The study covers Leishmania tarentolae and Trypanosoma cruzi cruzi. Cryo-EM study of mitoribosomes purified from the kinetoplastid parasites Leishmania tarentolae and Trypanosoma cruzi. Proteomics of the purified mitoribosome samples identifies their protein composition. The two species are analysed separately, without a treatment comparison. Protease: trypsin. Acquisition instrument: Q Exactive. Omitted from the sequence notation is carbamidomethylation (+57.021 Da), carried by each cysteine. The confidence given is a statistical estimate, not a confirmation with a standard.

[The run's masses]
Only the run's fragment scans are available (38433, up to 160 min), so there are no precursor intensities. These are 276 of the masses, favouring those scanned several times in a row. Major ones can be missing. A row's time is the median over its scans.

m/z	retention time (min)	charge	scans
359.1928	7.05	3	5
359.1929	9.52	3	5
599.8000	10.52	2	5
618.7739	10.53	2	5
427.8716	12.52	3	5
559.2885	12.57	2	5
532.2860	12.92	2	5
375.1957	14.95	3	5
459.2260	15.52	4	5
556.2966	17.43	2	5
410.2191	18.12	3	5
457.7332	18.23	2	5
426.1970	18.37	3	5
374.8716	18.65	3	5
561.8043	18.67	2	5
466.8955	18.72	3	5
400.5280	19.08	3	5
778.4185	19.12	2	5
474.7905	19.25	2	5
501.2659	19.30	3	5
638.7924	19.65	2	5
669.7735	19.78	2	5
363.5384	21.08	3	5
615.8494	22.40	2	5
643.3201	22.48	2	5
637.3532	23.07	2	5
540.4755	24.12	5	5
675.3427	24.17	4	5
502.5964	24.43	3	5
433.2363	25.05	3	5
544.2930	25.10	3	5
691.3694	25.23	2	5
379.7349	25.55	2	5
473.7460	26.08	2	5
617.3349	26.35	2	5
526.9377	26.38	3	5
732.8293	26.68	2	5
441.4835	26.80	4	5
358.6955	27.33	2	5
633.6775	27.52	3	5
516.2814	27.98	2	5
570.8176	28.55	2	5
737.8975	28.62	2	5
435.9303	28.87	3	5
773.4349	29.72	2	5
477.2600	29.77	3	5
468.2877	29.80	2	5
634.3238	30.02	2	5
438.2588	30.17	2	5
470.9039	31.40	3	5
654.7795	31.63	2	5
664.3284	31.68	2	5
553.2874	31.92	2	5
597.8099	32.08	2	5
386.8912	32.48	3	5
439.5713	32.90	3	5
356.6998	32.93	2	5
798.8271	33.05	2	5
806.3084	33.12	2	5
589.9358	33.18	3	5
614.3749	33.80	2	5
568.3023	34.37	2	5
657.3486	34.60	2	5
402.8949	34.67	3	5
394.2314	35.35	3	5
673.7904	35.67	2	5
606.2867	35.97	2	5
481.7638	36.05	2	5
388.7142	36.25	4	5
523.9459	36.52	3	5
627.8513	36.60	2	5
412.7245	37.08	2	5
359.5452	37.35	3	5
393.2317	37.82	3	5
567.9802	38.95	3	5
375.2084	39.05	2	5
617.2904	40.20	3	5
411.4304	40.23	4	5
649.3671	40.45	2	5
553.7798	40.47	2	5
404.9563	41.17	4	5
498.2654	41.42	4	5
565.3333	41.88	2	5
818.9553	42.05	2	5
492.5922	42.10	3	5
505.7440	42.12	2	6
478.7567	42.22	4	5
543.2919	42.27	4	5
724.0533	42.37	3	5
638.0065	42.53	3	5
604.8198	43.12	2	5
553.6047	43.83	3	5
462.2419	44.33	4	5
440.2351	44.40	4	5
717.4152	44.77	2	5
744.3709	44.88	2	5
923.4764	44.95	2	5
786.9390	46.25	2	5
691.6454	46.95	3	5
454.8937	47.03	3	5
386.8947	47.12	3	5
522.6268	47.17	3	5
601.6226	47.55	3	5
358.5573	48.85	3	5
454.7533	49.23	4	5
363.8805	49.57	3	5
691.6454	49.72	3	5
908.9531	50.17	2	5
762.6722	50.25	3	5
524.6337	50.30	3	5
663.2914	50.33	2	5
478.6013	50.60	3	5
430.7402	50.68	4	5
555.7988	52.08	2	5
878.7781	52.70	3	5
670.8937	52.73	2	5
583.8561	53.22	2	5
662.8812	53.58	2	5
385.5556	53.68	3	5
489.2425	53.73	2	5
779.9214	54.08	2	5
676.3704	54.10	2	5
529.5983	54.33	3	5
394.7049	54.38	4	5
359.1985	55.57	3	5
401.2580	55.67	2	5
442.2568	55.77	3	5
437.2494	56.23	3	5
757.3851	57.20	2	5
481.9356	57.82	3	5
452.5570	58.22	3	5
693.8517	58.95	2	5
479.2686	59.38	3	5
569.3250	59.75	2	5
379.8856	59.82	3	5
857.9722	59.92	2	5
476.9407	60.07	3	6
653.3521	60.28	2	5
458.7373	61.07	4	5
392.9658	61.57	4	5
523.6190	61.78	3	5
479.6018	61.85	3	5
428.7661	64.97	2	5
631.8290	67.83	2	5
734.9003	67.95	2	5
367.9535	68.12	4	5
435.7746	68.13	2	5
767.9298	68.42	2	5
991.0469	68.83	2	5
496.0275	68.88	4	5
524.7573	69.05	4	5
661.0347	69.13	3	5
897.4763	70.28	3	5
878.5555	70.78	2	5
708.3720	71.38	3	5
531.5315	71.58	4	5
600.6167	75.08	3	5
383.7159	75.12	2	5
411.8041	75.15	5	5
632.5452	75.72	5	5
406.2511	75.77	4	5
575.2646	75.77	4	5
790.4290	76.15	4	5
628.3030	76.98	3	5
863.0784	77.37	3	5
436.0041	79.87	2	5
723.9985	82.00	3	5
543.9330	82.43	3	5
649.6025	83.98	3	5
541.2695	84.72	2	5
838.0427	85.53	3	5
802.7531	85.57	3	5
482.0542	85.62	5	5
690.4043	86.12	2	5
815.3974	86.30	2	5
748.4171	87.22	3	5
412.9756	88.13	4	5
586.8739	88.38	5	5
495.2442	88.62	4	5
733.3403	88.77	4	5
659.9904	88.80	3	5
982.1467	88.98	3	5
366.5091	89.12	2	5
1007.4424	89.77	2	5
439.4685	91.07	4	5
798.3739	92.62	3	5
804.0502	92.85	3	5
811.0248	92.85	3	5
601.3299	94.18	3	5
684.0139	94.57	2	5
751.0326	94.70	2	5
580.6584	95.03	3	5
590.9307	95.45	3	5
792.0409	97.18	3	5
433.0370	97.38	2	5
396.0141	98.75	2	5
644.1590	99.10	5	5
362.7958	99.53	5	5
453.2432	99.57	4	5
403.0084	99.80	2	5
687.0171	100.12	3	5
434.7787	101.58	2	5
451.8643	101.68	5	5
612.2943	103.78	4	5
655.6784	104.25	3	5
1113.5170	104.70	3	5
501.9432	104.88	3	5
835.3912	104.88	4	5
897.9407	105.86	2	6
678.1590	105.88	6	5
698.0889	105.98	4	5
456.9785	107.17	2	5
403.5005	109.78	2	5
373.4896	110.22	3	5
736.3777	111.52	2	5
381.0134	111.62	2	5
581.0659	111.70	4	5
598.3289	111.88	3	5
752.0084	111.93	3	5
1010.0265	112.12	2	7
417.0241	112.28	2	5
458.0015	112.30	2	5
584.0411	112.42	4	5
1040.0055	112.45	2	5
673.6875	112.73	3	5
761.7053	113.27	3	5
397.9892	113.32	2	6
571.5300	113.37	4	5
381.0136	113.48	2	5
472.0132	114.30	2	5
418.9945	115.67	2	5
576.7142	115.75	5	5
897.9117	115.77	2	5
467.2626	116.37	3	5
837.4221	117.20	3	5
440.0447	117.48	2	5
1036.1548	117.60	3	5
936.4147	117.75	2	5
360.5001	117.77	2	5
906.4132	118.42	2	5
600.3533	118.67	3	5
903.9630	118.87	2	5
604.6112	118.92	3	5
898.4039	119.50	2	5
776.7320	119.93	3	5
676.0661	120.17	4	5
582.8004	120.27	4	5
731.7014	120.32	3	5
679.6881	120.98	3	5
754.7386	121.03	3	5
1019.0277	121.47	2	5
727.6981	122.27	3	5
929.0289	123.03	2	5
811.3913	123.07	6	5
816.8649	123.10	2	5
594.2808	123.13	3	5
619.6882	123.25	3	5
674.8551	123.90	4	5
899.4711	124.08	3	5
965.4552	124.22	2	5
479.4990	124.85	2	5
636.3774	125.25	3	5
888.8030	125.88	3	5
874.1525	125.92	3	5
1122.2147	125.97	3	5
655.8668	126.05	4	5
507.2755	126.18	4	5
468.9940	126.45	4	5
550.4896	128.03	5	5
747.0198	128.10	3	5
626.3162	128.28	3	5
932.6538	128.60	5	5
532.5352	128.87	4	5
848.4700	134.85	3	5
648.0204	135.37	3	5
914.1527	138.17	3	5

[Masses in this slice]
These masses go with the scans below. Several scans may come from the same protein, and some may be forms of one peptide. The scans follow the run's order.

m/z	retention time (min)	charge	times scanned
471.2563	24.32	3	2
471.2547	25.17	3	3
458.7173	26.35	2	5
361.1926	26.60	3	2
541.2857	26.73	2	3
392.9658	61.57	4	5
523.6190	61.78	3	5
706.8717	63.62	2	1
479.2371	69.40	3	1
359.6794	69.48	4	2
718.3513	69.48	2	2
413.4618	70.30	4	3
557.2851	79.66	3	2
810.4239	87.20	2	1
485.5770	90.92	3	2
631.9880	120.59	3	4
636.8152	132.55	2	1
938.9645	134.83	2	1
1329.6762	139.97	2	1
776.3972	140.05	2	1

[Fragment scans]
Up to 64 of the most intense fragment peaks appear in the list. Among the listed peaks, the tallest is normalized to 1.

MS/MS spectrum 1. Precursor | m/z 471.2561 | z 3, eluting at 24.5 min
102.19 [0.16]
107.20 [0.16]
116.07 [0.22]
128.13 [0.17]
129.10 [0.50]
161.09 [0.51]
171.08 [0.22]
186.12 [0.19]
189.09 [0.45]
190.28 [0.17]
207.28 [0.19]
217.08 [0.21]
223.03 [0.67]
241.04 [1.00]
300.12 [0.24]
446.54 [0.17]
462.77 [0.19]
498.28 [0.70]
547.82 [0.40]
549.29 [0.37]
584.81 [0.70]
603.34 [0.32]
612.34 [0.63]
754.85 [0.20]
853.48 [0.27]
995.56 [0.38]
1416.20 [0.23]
Annotated peaks: 853.48 = y7, 462.77 = y8^2 +A, 995.56 = y9 +A, 498.28 = y9^2, 547.82 = y10^2 +V, 612.34 = y11^2 +E, 189.09 = b2 +TS, 129.10 = y1-18, 116.07 = y2-17^2, 603.34 = y11-18^2, 171.08 = b2-18, 300.12 = b3-18, 161.09 = a2, 186.12 = int(GK), 217.08 = int(SE)
What it could be:
#1 TSEVAAGKYRTTK: 90%

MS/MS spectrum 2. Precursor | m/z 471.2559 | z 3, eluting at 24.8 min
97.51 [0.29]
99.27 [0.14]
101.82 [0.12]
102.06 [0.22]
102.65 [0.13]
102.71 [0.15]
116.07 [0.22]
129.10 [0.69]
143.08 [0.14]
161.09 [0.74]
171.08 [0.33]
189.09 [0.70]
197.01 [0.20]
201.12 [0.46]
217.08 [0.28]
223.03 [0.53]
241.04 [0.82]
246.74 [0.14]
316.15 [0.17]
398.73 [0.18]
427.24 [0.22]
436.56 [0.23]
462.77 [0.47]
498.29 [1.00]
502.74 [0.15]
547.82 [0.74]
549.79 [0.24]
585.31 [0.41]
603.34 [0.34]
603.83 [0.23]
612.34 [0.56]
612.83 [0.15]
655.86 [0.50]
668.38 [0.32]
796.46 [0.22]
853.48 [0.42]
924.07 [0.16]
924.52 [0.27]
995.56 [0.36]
The same precursor as scan 1 and at about the same time. Shared peaks include scan 1's b2, y7, y8^2, y9, y9^2, y10^2 and y11^2.
Annotated peaks: 668.38 = y5, 796.46 = y6 +K, 398.73 = y6^2, 853.48 = y7 +G, 427.24 = y7^2, 924.52 = y8 +A, 462.77 = y8^2, 995.56 = y9 +A, 498.29 = y9^2, 547.82 = y10^2 +V, 612.34 = y11^2 +E, 655.86 = y12^2 +S, 189.09 = b2 +TS, 129.10 = y1-18, 116.07 = y2-17^2, 603.34 = y11-18^2, 603.83 = y11-17^2, 171.08 = b2-18, 161.09 = a2, 143.08 = int(AA), 217.08 = int(SE), 102.06 = immonium E
What it could be:
#1 TSEVAAGKYRTTK: 99%

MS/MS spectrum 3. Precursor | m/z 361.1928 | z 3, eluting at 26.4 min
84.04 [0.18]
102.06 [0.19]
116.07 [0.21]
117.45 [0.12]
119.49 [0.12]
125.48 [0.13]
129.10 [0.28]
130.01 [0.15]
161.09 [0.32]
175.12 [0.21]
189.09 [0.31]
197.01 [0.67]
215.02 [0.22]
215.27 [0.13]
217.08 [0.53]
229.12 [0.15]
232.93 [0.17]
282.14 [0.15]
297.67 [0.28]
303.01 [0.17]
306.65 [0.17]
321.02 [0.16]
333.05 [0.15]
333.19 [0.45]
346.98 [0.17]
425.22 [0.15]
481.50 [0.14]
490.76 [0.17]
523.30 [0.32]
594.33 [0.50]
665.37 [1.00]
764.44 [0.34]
Against scan 2, this peptide measures about 330.19 Da lighter. Recurring here: that scan's b2. Moved by the same mass, divided by the ion's charge: scan 2's y7 to 523.30 (y4 here), y8 to 594.33 (y5 here), y8^2 to 297.67 (y5^2 here), y9 to 665.37 (y6 here), y9^2 to 333.19 (y6^2 here).
Annotated peaks: 175.12 = y1 +R, 523.30 = y4 +GKY, 594.33 = y5 +A, 297.67 = y5^2, 665.37 = y6 +A, 333.19 = y6^2, 764.44 = y7 +V, 490.76 = y9^2 +SE, 189.09 = b2 +TS, 161.09 = a2, 217.08 = int(SE), 229.12 = int(EV), 84.04 = immonium E-18, 102.06 = immonium E
What it could be:
#1 TSEVAAGKYR: 99%

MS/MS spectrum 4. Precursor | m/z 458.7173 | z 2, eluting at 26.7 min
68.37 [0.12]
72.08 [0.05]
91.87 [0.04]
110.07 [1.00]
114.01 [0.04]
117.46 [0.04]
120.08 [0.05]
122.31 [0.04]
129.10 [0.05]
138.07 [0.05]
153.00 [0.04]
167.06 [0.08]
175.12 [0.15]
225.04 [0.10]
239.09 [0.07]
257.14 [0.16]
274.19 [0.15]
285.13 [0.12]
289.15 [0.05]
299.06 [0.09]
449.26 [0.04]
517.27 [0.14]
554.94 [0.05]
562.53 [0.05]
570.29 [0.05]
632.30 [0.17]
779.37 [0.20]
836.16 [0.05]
Annotated peaks: 175.12 = y1 +R, 274.19 = y2 +V, 517.27 = y4 +NE, 632.30 = y5 +D, 779.37 = y6 +F, 285.13 = b2 +HF, 257.14 = a2, 72.08 = immonium V, 110.07 = immonium H, 120.08 = immonium F
What it could be:
#1 HFDNEVR: 99%

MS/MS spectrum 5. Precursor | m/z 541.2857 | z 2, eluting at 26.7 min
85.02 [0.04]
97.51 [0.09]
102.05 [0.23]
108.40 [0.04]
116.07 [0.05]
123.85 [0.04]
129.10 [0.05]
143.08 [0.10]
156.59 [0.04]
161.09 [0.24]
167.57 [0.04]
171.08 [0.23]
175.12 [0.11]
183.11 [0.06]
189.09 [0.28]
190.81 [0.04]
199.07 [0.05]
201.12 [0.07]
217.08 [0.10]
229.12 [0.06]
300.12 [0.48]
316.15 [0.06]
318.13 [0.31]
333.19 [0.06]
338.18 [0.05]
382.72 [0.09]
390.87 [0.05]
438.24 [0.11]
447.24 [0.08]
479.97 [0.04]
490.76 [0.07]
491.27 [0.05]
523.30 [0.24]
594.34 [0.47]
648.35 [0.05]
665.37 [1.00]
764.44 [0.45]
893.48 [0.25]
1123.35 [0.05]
Same neutral mass as scan 3, at another charge and at about the same time. Shared peaks include that scan's b2, y1, y4, y5, y6, y6^2, y7 and y9^2.
Annotated peaks: 175.12 = y1 +R, 338.18 = y2 +Y, 523.30 = y4 +GK, 594.34 = y5 +A, 665.37 = y6 +A, 333.19 = y6^2, 764.44 = y7 +V, 382.72 = y7^2, 893.48 = y8 +E, 447.24 = y8^2, 490.76 = y9^2 +S, 189.09 = b2 +TS, 318.13 = b3 +E, 648.35 = y6-17, 438.24 = y8-18^2, 171.08 = b2-18, 300.12 = b3-18, 161.09 = a2, 143.08 = int(AA), 199.07 = int(SE-18), 201.12 = int(EV-28), 217.08 = int(SE), 229.12 = int(EV), 316.15 = int(SEV), 102.05 = immonium E
What it could be:
#1 TSEVAAGKYR: 99%

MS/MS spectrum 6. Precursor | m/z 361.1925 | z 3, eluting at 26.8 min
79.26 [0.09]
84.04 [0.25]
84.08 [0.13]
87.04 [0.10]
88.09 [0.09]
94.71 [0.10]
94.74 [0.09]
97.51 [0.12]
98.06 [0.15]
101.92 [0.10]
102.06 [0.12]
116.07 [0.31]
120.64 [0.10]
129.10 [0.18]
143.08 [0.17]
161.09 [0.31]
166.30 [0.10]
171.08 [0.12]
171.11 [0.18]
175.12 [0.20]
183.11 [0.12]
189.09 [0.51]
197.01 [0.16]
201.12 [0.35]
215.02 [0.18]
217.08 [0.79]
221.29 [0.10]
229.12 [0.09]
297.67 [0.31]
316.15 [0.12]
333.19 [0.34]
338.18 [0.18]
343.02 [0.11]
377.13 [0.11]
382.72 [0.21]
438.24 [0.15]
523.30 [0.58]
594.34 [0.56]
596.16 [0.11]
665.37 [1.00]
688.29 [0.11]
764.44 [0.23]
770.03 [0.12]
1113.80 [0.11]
Same precursor as scan 3 and at about the same time. Recurring here: that scan's b2, y1, y4, y5, y5^2, y6, y6^2 and y7.
Annotated peaks: 175.12 = y1 +R, 338.18 = y2 +Y, 523.30 = y4 +GK, 594.34 = y5 +A, 297.67 = y5^2, 665.37 = y6 +A, 333.19 = y6^2, 764.44 = y7 +V, 382.72 = y7^2, 189.09 = b2 +TS, 438.24 = y8-18^2, 171.08 = b2-18, 161.09 = a2, 143.08 = int(AA), 171.11 = int(VA), 201.12 = int(EV-28), 217.08 = int(SE), 229.12 = int(EV), 316.15 = int(SEV), 84.04 = immonium E-18, 84.08 = immonium K-17, 102.06 = immonium E
What it could be:
#1 TSEVAAGKYR: 99%

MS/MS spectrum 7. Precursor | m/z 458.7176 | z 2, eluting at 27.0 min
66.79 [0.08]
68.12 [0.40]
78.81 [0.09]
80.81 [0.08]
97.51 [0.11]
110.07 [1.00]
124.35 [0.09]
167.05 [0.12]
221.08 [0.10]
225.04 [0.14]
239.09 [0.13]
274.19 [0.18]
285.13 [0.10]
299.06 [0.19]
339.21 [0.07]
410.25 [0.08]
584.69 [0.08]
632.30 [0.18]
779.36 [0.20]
Same precursor as scan 4 and at about the same time. Shared peaks include scan 4's b2, y2, y5 and y6.
Annotated peaks: 274.19 = y2 +VR, 632.30 = y5 +DNE, 779.36 = y6 +F, 285.13 = b2 +HF, 110.07 = immonium H
What it could be:
#1 HFDNEVR: 95%

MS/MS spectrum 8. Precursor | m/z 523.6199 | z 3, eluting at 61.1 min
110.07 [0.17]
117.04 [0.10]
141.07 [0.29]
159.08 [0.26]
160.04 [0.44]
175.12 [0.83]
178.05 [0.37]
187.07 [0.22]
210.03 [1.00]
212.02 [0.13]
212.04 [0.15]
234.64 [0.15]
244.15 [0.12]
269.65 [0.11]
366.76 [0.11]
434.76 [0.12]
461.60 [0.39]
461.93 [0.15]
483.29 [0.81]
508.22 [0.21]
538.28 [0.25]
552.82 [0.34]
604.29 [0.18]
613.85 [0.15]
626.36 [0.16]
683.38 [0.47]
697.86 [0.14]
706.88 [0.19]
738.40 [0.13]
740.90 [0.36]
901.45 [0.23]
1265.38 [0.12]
Annotated peaks: 175.12 = y1 +R, 234.64 = y3^2 +HR, 434.76 = y7^2, 483.29 = y8^2 +P, 461.60 = y11^3 +NFR, 187.07 = b2 +AD, 604.29 = b5 +NFR, 901.45 = b8 +PLS, 538.28 = y4-17, 269.65 = y4-17^2, 738.40 = y6-17, 552.82 = y9-17^2, 626.36 = y10-17^2, 683.38 = y11-17^2, 740.90 = y12-17^2, 159.08 = a2, 110.07 = immonium H
What it could be:
#1 ADNFRPLSISHRR: 99%

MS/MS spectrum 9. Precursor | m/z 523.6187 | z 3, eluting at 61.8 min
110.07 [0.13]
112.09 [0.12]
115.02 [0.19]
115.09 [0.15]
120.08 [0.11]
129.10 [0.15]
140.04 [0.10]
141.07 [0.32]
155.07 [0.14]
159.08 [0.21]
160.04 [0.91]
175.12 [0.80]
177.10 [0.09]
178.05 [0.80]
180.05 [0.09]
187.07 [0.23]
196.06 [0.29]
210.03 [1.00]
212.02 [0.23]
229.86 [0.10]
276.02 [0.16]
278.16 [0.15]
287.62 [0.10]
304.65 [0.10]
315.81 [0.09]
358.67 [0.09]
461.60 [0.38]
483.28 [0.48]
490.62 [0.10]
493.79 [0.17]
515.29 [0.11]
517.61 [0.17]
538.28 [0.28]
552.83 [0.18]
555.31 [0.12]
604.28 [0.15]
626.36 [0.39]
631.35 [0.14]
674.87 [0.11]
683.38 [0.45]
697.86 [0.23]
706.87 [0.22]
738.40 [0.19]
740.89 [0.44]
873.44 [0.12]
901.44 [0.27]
Same precursor as scan 8. Shared peaks include scan 8's b2, b5, y1, y8^2 and y11^3.
Annotated peaks: 175.12 = y1 +R, 555.31 = y4 +SHR, 278.16 = y4^2, 483.28 = y8^2, 461.60 = y11^3 +NFR, 187.07 = b2 +AD, 604.28 = b5 +NFR, 697.86 = b12^2, 538.28 = y4-17, 738.40 = y6-17, 552.83 = y9-17^2, 626.36 = y10-17^2, 683.38 = y11-17^2, 740.89 = y12-17^2, 159.08 = a2, 517.61 = prec-18^3, 110.07 = immonium H, 112.09 = immonium R-17, 120.08 = immonium F
What it could be:
#1 ADNFRPLSISHRR: 90%

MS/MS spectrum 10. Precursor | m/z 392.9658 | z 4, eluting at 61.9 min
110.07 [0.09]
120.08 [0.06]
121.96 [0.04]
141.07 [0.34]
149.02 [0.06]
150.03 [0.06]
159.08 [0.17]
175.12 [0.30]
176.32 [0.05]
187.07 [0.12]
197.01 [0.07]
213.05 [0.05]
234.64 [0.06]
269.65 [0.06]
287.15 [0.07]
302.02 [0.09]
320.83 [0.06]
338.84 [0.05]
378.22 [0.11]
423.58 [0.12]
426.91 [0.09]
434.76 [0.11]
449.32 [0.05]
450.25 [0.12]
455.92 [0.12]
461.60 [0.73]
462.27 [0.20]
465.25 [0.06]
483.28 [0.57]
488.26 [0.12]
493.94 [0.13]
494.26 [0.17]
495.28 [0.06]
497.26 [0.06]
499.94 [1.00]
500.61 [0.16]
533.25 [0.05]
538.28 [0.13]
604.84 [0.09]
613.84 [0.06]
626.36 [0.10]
Same neutral mass as scan 9, at another charge and at about the same time. Recurring here: scan 9's b2, y1, y8^2 and y11^3.
Annotated peaks: 175.12 = y1 +R, 234.64 = y3^2 +HR, 378.22 = y6^2 +SIS, 434.76 = y7^2 +L, 483.28 = y8^2 +P, 423.58 = y10^3 +FR, 461.60 = y11^3 +N, 499.94 = y12^3 +D, 187.07 = b2 +AD, 538.28 = y4-17, 269.65 = y4-17^2, 626.36 = y10-17^2, 159.08 = a2, 533.25 = int(DNFR), 110.07 = immonium H, 120.08 = immonium F
What it could be:
#1 ADNFRPLSISHRR: 99%

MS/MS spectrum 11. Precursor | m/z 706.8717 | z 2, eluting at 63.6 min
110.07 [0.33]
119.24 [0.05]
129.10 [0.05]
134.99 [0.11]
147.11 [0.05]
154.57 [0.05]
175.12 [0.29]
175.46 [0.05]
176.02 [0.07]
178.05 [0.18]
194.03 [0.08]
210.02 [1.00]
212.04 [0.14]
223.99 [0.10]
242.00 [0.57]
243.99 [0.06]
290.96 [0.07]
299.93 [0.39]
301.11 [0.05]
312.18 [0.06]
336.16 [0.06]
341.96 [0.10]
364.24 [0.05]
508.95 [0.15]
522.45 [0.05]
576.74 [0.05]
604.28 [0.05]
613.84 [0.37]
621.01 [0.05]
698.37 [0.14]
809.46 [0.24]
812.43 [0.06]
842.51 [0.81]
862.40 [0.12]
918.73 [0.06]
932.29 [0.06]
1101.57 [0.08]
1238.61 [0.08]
Annotated peaks: 175.12 = y1 +R, 312.18 = y2 +H, 809.46 = y7, 613.84 = y10^2 +NFR, 301.11 = b3 +ADN, 604.28 = b5 +FR, 1101.57 = b10, 1238.61 = b11 +H, 698.37 = prec-17^2, 110.07 = immonium H
What it could be:
#1 ADNFRPLSISHR: 90%

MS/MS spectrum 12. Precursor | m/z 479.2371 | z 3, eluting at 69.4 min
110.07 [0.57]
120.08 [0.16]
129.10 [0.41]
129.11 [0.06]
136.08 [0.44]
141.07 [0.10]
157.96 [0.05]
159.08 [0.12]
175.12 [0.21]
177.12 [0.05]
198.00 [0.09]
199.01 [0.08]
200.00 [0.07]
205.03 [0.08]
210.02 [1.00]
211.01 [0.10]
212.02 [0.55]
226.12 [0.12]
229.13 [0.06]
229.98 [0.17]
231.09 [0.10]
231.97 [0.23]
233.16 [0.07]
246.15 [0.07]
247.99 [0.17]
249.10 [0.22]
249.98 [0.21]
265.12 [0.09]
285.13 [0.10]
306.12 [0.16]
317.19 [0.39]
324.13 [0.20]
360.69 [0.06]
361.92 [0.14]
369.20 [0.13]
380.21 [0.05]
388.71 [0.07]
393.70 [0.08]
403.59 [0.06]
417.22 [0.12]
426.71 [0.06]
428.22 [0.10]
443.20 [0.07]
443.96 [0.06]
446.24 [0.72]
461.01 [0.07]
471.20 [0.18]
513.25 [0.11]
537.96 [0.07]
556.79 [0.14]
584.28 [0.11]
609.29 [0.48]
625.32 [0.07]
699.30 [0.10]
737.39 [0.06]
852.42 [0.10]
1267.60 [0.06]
Annotated peaks: 175.12 = y1 +R, 246.15 = y2 +A, 317.19 = y3 +A, 446.24 = y4 +E, 609.29 = y5 +Y, 737.39 = y6 +K, 369.20 = y6^2, 852.42 = y7 +D, 426.71 = y7^2, 556.79 = y9^2 +FL, 625.32 = y10^2 +H, 417.22 = y10^3, 324.13 = b3 +GEH, 471.20 = b4 +F, 584.28 = b5 +L, 699.30 = b6 +D, 229.13 = y2-17, 428.22 = y4-18, 360.69 = y6-17^2, 306.12 = b3-18, 159.08 = a2, 285.13 = int(HF), 513.25 = int(HFLD), 110.07 = immonium H, 120.08 = immonium F, 136.08 = immonium Y
What it could be:
#1 GEHFLDKYEAAR: 99%

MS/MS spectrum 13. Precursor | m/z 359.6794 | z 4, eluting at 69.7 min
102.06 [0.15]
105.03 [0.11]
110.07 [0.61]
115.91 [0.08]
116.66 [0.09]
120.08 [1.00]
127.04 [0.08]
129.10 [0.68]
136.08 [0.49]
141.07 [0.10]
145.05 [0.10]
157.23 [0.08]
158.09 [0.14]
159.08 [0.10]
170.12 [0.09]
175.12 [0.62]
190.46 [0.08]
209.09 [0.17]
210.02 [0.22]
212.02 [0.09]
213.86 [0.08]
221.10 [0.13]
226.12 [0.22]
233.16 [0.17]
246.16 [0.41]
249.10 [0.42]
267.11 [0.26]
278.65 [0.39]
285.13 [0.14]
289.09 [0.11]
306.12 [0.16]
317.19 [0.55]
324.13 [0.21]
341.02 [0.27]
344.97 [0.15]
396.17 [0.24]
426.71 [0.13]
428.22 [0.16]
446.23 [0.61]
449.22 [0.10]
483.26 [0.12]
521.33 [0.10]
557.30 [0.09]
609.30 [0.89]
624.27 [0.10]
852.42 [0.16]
Same neutral mass as scan 12, in a different charge state and at about the same time. The peaks in common include that scan's b3, y1, y2, y3, y4, y5, y7 and y7^2.
Annotated peaks: 175.12 = y1 +R, 246.16 = y2 +A, 317.19 = y3 +A, 446.23 = y4 +E, 609.30 = y5 +Y, 852.42 = y7 +DK, 426.71 = y7^2, 483.26 = y8^2 +L, 324.13 = b3 +GEH, 158.09 = y1-17, 428.22 = y4-18, 306.12 = b3-18, 159.08 = a2, 249.10 = int(EH-18), 267.11 = int(EH), 285.13 = int(HF), 102.06 = immonium E, 110.07 = immonium H, 120.08 = immonium F, 136.08 = immonium Y
What it could be:
#1 GEHFLDKYEAAR: 99%

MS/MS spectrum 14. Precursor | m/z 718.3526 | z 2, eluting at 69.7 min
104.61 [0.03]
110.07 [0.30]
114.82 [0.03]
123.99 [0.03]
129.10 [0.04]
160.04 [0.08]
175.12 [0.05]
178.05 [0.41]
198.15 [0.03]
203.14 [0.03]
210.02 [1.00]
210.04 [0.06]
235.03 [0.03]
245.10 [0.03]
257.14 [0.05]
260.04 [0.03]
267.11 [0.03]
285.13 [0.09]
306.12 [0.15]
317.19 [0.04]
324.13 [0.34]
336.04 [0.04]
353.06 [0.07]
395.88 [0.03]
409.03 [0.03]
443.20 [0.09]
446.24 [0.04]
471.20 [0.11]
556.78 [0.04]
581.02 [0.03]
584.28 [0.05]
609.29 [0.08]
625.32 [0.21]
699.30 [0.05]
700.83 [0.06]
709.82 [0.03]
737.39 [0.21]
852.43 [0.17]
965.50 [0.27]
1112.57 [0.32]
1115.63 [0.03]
The same neutral mass as scan 12, in a different charge state and at about the same time. Shared peaks include scan 12's y1, y3, y4, y5, y6, y7, y9^2 and y10^2.
Annotated peaks: 175.12 = y1 +R, 317.19 = y3 +AA, 446.24 = y4 +E, 609.29 = y5 +Y, 737.39 = y6 +K, 852.43 = y7 +D, 965.50 = y8 +L, 1112.57 = y9 +F, 556.78 = y9^2, 625.32 = y10^2 +H, 324.13 = b3 +GEH, 471.20 = b4 +F, 584.28 = b5 +L, 699.30 = b6 +D, 306.12 = b3-18, 443.20 = a4, 257.14 = int(HF-28), 267.11 = int(EH), 285.13 = int(HF), 110.07 = immonium H
What it could be:
#1 GEHFLDKYEAAR: 99%

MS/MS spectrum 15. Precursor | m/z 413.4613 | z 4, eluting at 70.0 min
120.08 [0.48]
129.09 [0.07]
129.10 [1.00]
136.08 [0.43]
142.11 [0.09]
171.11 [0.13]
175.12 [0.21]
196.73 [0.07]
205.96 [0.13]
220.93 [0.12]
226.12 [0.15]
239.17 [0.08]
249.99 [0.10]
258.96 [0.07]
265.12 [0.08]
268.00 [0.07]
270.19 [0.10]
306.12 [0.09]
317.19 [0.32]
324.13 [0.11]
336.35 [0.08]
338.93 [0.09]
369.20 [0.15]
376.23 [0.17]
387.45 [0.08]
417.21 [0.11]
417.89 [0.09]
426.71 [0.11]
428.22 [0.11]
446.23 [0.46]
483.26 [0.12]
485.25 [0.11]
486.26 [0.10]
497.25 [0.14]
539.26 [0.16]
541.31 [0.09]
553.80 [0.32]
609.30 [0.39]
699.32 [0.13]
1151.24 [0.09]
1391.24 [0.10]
Relative to scan 14, the neutral mass is about 215.13 Da heavier. Shared peaks include scan 14's y1, y3, y4 and y5. Moved by the same mass: scan 14's b3 to 539.26 (b5 here).
Annotated peaks: 175.12 = y1 +R, 317.19 = y3 +AA, 446.23 = y4 +E, 609.30 = y5 +Y, 369.20 = y6^2 +K, 426.71 = y7^2 +D, 483.26 = y8^2 +L, 417.21 = y10^3 +HF, 539.26 = b5, 428.22 = y4-18, 306.12 = int(GEH-18), 324.13 = int(GEH), 120.08 = immonium F, 136.08 = immonium Y
What it could be:
#1 SKGEHFLDKYEAAR: 99%

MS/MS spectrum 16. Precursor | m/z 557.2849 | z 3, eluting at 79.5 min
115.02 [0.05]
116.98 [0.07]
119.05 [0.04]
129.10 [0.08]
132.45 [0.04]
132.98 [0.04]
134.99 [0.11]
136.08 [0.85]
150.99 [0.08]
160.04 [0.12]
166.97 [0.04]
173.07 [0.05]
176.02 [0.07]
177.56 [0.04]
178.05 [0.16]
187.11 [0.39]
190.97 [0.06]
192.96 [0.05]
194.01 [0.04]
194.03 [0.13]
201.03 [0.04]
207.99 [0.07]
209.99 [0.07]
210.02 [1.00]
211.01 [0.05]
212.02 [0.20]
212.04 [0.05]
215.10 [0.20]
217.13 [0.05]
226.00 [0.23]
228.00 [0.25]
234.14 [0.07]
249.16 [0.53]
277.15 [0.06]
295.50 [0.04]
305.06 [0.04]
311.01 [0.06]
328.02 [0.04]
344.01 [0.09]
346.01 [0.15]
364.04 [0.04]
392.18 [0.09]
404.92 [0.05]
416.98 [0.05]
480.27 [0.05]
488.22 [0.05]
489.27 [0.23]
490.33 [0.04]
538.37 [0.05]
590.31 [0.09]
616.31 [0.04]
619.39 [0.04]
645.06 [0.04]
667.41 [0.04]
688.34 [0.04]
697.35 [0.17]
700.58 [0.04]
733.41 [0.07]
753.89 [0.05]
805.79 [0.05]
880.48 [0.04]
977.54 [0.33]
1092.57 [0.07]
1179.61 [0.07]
Annotated peaks: 234.14 = y2 +SK, 490.33 = y4 +KK, 733.41 = y6 +NE, 880.48 = y7 +F, 977.54 = y8 +P, 489.27 = y8^2, 1092.57 = y9 +D, 1179.61 = y10 +S, 590.31 = y10^2, 697.35 = y12^2 +DV, 753.89 = y13^2 +I, 277.15 = b2 +YI, 392.18 = b3 +D, 129.10 = y1-18, 480.27 = y8-18^2, 688.34 = y12-18^2, 249.16 = a2, 488.22 = int(PFNE), 616.31 = int(PFNEK), 136.08 = immonium Y
What it could be:
#1 YIDVSDPFNEKKSK: 99%

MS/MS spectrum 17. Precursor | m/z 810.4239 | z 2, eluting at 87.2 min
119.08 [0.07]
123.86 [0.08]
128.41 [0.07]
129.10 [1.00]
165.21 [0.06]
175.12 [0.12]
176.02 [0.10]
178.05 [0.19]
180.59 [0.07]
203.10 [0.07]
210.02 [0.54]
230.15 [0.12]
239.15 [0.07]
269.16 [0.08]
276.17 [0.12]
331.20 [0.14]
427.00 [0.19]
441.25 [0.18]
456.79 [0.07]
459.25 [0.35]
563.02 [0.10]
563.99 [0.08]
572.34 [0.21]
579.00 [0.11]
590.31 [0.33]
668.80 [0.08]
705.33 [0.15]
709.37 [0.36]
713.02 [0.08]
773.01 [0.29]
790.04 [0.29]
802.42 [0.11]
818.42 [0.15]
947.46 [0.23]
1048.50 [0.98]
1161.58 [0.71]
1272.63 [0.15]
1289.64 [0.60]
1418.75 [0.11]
Annotated peaks: 175.12 = y1 +R, 276.17 = y2 +T, 590.31 = y4 +QW, 705.33 = y5 +D, 818.42 = y6 +I, 947.46 = y7 +E, 1048.50 = y8 +T, 1161.58 = y9 +I, 1289.64 = y10 +Q, 709.37 = y11^2 +K, 203.10 = b2 +TT, 331.20 = b3 +K, 459.25 = b4 +Q, 572.34 = b5 +I, 802.42 = b7 +TE, 1272.63 = y10-17, 441.25 = b4-18, 230.15 = int(TK)
What it could be:
#1 TTKQITEIDQWTR: 99%

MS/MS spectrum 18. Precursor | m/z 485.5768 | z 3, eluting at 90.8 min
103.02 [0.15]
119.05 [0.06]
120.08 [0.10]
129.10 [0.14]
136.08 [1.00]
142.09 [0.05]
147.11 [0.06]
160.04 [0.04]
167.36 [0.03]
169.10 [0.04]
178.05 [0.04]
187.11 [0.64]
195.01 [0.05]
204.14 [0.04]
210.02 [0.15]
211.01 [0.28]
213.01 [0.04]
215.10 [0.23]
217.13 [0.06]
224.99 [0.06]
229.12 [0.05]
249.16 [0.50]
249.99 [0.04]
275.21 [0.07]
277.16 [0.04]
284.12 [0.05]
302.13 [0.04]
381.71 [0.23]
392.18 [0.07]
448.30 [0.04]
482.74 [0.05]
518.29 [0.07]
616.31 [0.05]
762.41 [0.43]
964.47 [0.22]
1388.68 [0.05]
Against scan 16, the neutral mass is about 215.12 Da lighter. Recurring here: scan 16's b2 and b3. Shifted by that mass, divided by the ion's charge: that scan's y4 to 275.21 (y2 here), y6 to 518.29 (y4 here), y8 to 762.41 (y6 here), y8^2 to 381.71 (y6^2 here), y10 to 964.47 (y8 here).
Annotated peaks: 147.11 = y1 +K, 275.21 = y2 +K, 518.29 = y4 +NE, 762.41 = y6 +PF, 381.71 = y6^2, 964.47 = y8 +SD, 482.74 = y8^2, 277.16 = b2 +YI, 392.18 = b3 +D, 129.10 = y1-18, 249.16 = a2, 169.10 = int(VS-18), 187.11 = int(VS), 215.10 = int(DV), 229.12 = int(ID), 284.12 = int(DVS-18), 302.13 = int(DVS), 616.31 = int(PFNEK), 120.08 = immonium F, 136.08 = immonium Y
What it could be:
#1 YIDVSDPFNEKK: 99%

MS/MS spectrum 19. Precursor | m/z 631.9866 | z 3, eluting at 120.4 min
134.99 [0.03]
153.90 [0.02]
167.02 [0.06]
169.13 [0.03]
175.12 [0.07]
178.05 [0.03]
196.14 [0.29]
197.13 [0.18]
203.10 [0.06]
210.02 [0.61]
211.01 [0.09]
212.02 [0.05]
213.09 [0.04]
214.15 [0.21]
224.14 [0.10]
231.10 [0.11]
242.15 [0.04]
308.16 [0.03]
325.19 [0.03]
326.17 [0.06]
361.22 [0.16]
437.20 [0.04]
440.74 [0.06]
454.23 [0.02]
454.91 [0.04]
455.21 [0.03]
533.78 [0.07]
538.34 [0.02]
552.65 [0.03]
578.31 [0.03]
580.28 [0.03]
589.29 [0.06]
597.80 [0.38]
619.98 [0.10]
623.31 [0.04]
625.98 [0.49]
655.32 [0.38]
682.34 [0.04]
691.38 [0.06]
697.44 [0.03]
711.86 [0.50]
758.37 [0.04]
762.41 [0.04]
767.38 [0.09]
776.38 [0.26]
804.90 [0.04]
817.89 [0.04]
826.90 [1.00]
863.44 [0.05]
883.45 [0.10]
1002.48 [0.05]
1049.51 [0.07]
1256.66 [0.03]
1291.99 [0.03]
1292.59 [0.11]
Annotated peaks: 175.12 = y1 +R, 361.22 = y3 +VS, 623.31 = y5 +FD, 440.74 = y7^2 +TR, 533.78 = y8^2 +W, 597.80 = y9^2 +Q, 655.32 = y10^2 +D, 711.86 = y11^2 +I, 776.38 = y12^2 +E, 826.90 = y13^2 +T, 883.45 = y14^2 +I, 242.15 = b2 +QI, 863.44 = y7-17, 1049.51 = y8-17, 589.29 = y9-17^2, 1292.59 = y10-17, 817.89 = y13-18^2, 224.14 = b2-18, 325.19 = b3-18, 326.17 = b3-17, 454.23 = b4-18, 455.21 = b4-17, 682.34 = b6-18, 758.37 = b12-18^2, 214.15 = a2, 625.98 = prec-18^3, 203.10 = int(TE-28), 213.09 = int(TE-18), 231.10 = int(TE)
What it could be:
#1 QITEIDQWTRFDVSR: 99%

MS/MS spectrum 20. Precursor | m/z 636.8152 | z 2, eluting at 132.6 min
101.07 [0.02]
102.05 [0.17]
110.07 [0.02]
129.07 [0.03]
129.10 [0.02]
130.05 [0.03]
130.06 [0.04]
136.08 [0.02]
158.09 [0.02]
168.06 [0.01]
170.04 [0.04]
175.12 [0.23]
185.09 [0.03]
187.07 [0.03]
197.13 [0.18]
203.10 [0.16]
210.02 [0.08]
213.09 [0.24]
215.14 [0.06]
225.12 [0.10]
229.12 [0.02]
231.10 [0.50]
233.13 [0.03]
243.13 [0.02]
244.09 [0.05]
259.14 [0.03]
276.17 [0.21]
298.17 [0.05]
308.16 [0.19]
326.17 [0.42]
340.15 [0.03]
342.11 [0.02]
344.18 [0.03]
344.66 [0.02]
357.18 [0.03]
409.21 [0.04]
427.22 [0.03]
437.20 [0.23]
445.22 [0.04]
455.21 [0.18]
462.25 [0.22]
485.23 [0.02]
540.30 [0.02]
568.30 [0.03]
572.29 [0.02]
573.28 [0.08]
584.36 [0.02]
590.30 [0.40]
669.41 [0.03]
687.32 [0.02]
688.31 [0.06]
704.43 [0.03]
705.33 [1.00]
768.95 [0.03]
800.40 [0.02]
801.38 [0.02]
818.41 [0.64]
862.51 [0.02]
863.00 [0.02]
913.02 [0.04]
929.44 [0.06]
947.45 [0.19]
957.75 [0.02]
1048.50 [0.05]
Relative to scan 17, the neutral mass is about 347.22 Da lighter. Recurring here: that scan's y1, y2, y4, y5, y6, y7 and y8. Shifted by that mass: that scan's b5 to 225.12 (b2 here), b7 to 455.21 (b4 here).
Annotated peaks: 175.12 = y1 +R, 276.17 = y2 +T, 462.25 = y3 +W, 590.30 = y4 +Q, 705.33 = y5 +D, 818.41 = y6 +I, 947.45 = y7 +E, 1048.50 = y8 +T, 225.12 = b2 +(pyro)-QI, 326.17 = b3 +T, 455.21 = b4 +E, 568.30 = b5 +I, 158.09 = y1-17, 259.14 = y2-17, 445.22 = y3-17, 572.29 = y4-18, 573.28 = y4-17, 687.32 = y5-18, 688.31 = y5-17, 344.66 = y5-17^2, 800.40 = y6-18, 801.38 = y6-17, 929.44 = y7-18, 308.16 = b3-18, 437.20 = b4-18, 197.13 = a2, 298.17 = a3, 427.22 = a4, 203.10 = int(TE-28), 213.09 = int(TE-18), 215.14 = int(IT), 229.12 = int(ID), 231.10 = int(TE), 243.13 = int(EI), 244.09 = int(DQ), 344.18 = int(ITE), 357.18 = int(IDQ), 101.07 = immonium Q, 102.05 = immonium E
What it could be:
#1 (pyro)-QITEIDQWTR: 99%

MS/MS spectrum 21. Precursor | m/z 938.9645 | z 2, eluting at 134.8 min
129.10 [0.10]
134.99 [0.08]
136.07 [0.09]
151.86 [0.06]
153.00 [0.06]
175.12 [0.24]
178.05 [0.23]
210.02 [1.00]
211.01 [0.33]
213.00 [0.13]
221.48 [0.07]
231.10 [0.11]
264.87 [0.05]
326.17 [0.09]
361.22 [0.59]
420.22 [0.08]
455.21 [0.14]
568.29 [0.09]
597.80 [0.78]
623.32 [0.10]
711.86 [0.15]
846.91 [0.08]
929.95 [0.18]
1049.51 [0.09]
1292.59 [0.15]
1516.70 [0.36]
Against scan 19, this peptide measures about 17.02 Da lighter. Shared peaks include scan 19's y1, y3, y5, y9^2 and y11^2.
Annotated peaks: 175.12 = y1 +R, 361.22 = y3 +VS, 623.32 = y5 +FD, 597.80 = y9^2, 711.86 = y11^2 +ID, 326.17 = b3 +(pyro)-QIT, 455.21 = b4 +E, 568.29 = b5 +I, 1516.70 = b12, 1049.51 = y8-17, 1292.59 = y10-17, 929.95 = prec-18^2, 231.10 = int(TE)
What it could be:
#1 (pyro)-QITEIDQWTRFDVSR: 99%

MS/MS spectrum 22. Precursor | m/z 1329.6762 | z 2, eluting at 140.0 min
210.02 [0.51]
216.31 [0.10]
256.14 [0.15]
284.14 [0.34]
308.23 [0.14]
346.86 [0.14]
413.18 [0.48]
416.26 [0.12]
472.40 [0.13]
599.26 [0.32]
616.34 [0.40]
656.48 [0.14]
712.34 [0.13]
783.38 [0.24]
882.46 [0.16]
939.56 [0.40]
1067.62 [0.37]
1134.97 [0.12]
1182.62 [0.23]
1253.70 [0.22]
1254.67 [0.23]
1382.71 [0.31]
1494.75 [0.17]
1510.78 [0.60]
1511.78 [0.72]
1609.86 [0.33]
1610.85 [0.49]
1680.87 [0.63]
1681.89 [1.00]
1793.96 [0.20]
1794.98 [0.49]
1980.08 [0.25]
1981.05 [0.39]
Annotated peaks: 416.26 = y3 +QIR, 616.34 = y5 +AE, 939.56 = y8 +PLI, 1067.62 = y9 +Q, 1253.70 = y11 +AD, 1382.71 = y12 +E, 1510.78 = y13 +Q, 1609.86 = y14 +V, 1680.87 = y15 +A, 1793.96 = y16 +I, 1980.08 = y17 +W, 413.18 = int(PWE), 599.26 = int(PWEW), 783.38 = int(PWEWIA), 1511.78 = y13 iso1, 1610.85 = y14 iso1, 1681.89 = y15 iso1, 1794.98 = y16 iso1
What it could be:
#1 YTPWEWIAVQEADQPLIAEQIR picked at isotope +2: 95%

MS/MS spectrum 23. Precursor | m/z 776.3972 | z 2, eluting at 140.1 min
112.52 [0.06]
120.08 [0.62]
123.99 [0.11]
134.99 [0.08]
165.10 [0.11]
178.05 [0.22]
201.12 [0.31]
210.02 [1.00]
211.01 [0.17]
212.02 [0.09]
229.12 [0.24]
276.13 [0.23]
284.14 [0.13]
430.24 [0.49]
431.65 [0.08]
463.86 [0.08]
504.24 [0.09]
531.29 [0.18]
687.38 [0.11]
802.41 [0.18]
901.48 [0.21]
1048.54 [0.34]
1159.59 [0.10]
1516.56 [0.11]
Annotated peaks: 430.24 = y3 +PWK, 531.29 = y4 +T, 687.38 = y6 +GV, 802.41 = y7 +D, 901.48 = y8 +V, 1048.54 = y9 +F, 229.12 = b2 +DL, 504.24 = b4 +FQ, 201.12 = a2, 276.13 = int(FQ), 284.14 = int(PW), 120.08 = immonium F
What it could be:
#1 DLFQFVDGVTPWK: 99%

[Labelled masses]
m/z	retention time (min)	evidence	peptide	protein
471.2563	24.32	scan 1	TSEVAAGKYRTTK	Uncharacterized protein (A0A2V2W9E3)
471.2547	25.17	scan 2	TSEVAAGKYRTTK	Uncharacterized protein (A0A2V2W9E3)
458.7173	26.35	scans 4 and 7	HFDNEVR	Uncharacterized protein (A0A2V2W9E3)
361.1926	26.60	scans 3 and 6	TSEVAAGKYR	Uncharacterized protein (A0A2V2W9E3)
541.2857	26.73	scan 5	TSEVAAGKYR	Uncharacterized protein (A0A2V2W9E3)
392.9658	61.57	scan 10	ADNFRPLSISHRR	Uncharacterized protein (A0A2V2W9E3)
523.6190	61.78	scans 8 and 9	ADNFRPLSISHRR	Uncharacterized protein (A0A2V2W9E3)
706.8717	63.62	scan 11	ADNFRPLSISHR	Uncharacterized protein (A0A2V2W9E3)
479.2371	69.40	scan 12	GEHFLDKYEAAR	Uncharacterized protein (A0A2V2W9E3)
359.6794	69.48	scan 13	GEHFLDKYEAAR	Uncharacterized protein (A0A2V2W9E3)
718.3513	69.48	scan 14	GEHFLDKYEAAR	Uncharacterized protein (A0A2V2W9E3)
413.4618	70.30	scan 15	SKGEHFLDKYEAAR	Uncharacterized protein (A0A2V2W9E3)
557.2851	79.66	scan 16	YIDVSDPFNEKKSK	Uncharacterized protein (A0A2V2W9E3)
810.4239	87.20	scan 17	TTKQITEIDQWTR	Uncharacterized protein (A0A2V2W9E3)
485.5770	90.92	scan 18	YIDVSDPFNEKK	Uncharacterized protein (A0A2V2W9E3)
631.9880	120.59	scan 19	QITEIDQWTRFDVSR	Uncharacterized protein (A0A2V2W9E3)
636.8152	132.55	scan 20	(pyro)-QITEIDQWTR	Uncharacterized protein (A0A2V2W9E3)
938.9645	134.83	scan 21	(pyro)-QITEIDQWTRFDVSR	Uncharacterized protein (A0A2V2W9E3)
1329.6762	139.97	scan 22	YTPWEWIAVQEADQPLIAEQIR picked at isotope +2	Uncharacterized protein (A0A2V2W9E3)
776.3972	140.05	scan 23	DLFQFVDGVTPWK	Uncharacterized protein (A0A2V2W9E3)

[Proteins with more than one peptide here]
- Scans 1, 2, 3, 4, 5, 6, 7, 8, 9, 10, 11, 12, 13, 14, 15, 16, 17, 18, 19, 20, 21, 22 and 23: 14 peptides of Uncharacterized protein (C3747_136g108, A0A2V2W9E3, Trypanosoma cruzi). These scans cover residues 959-1025, 1036-1057 and 1085-1104 of its 1175 residues.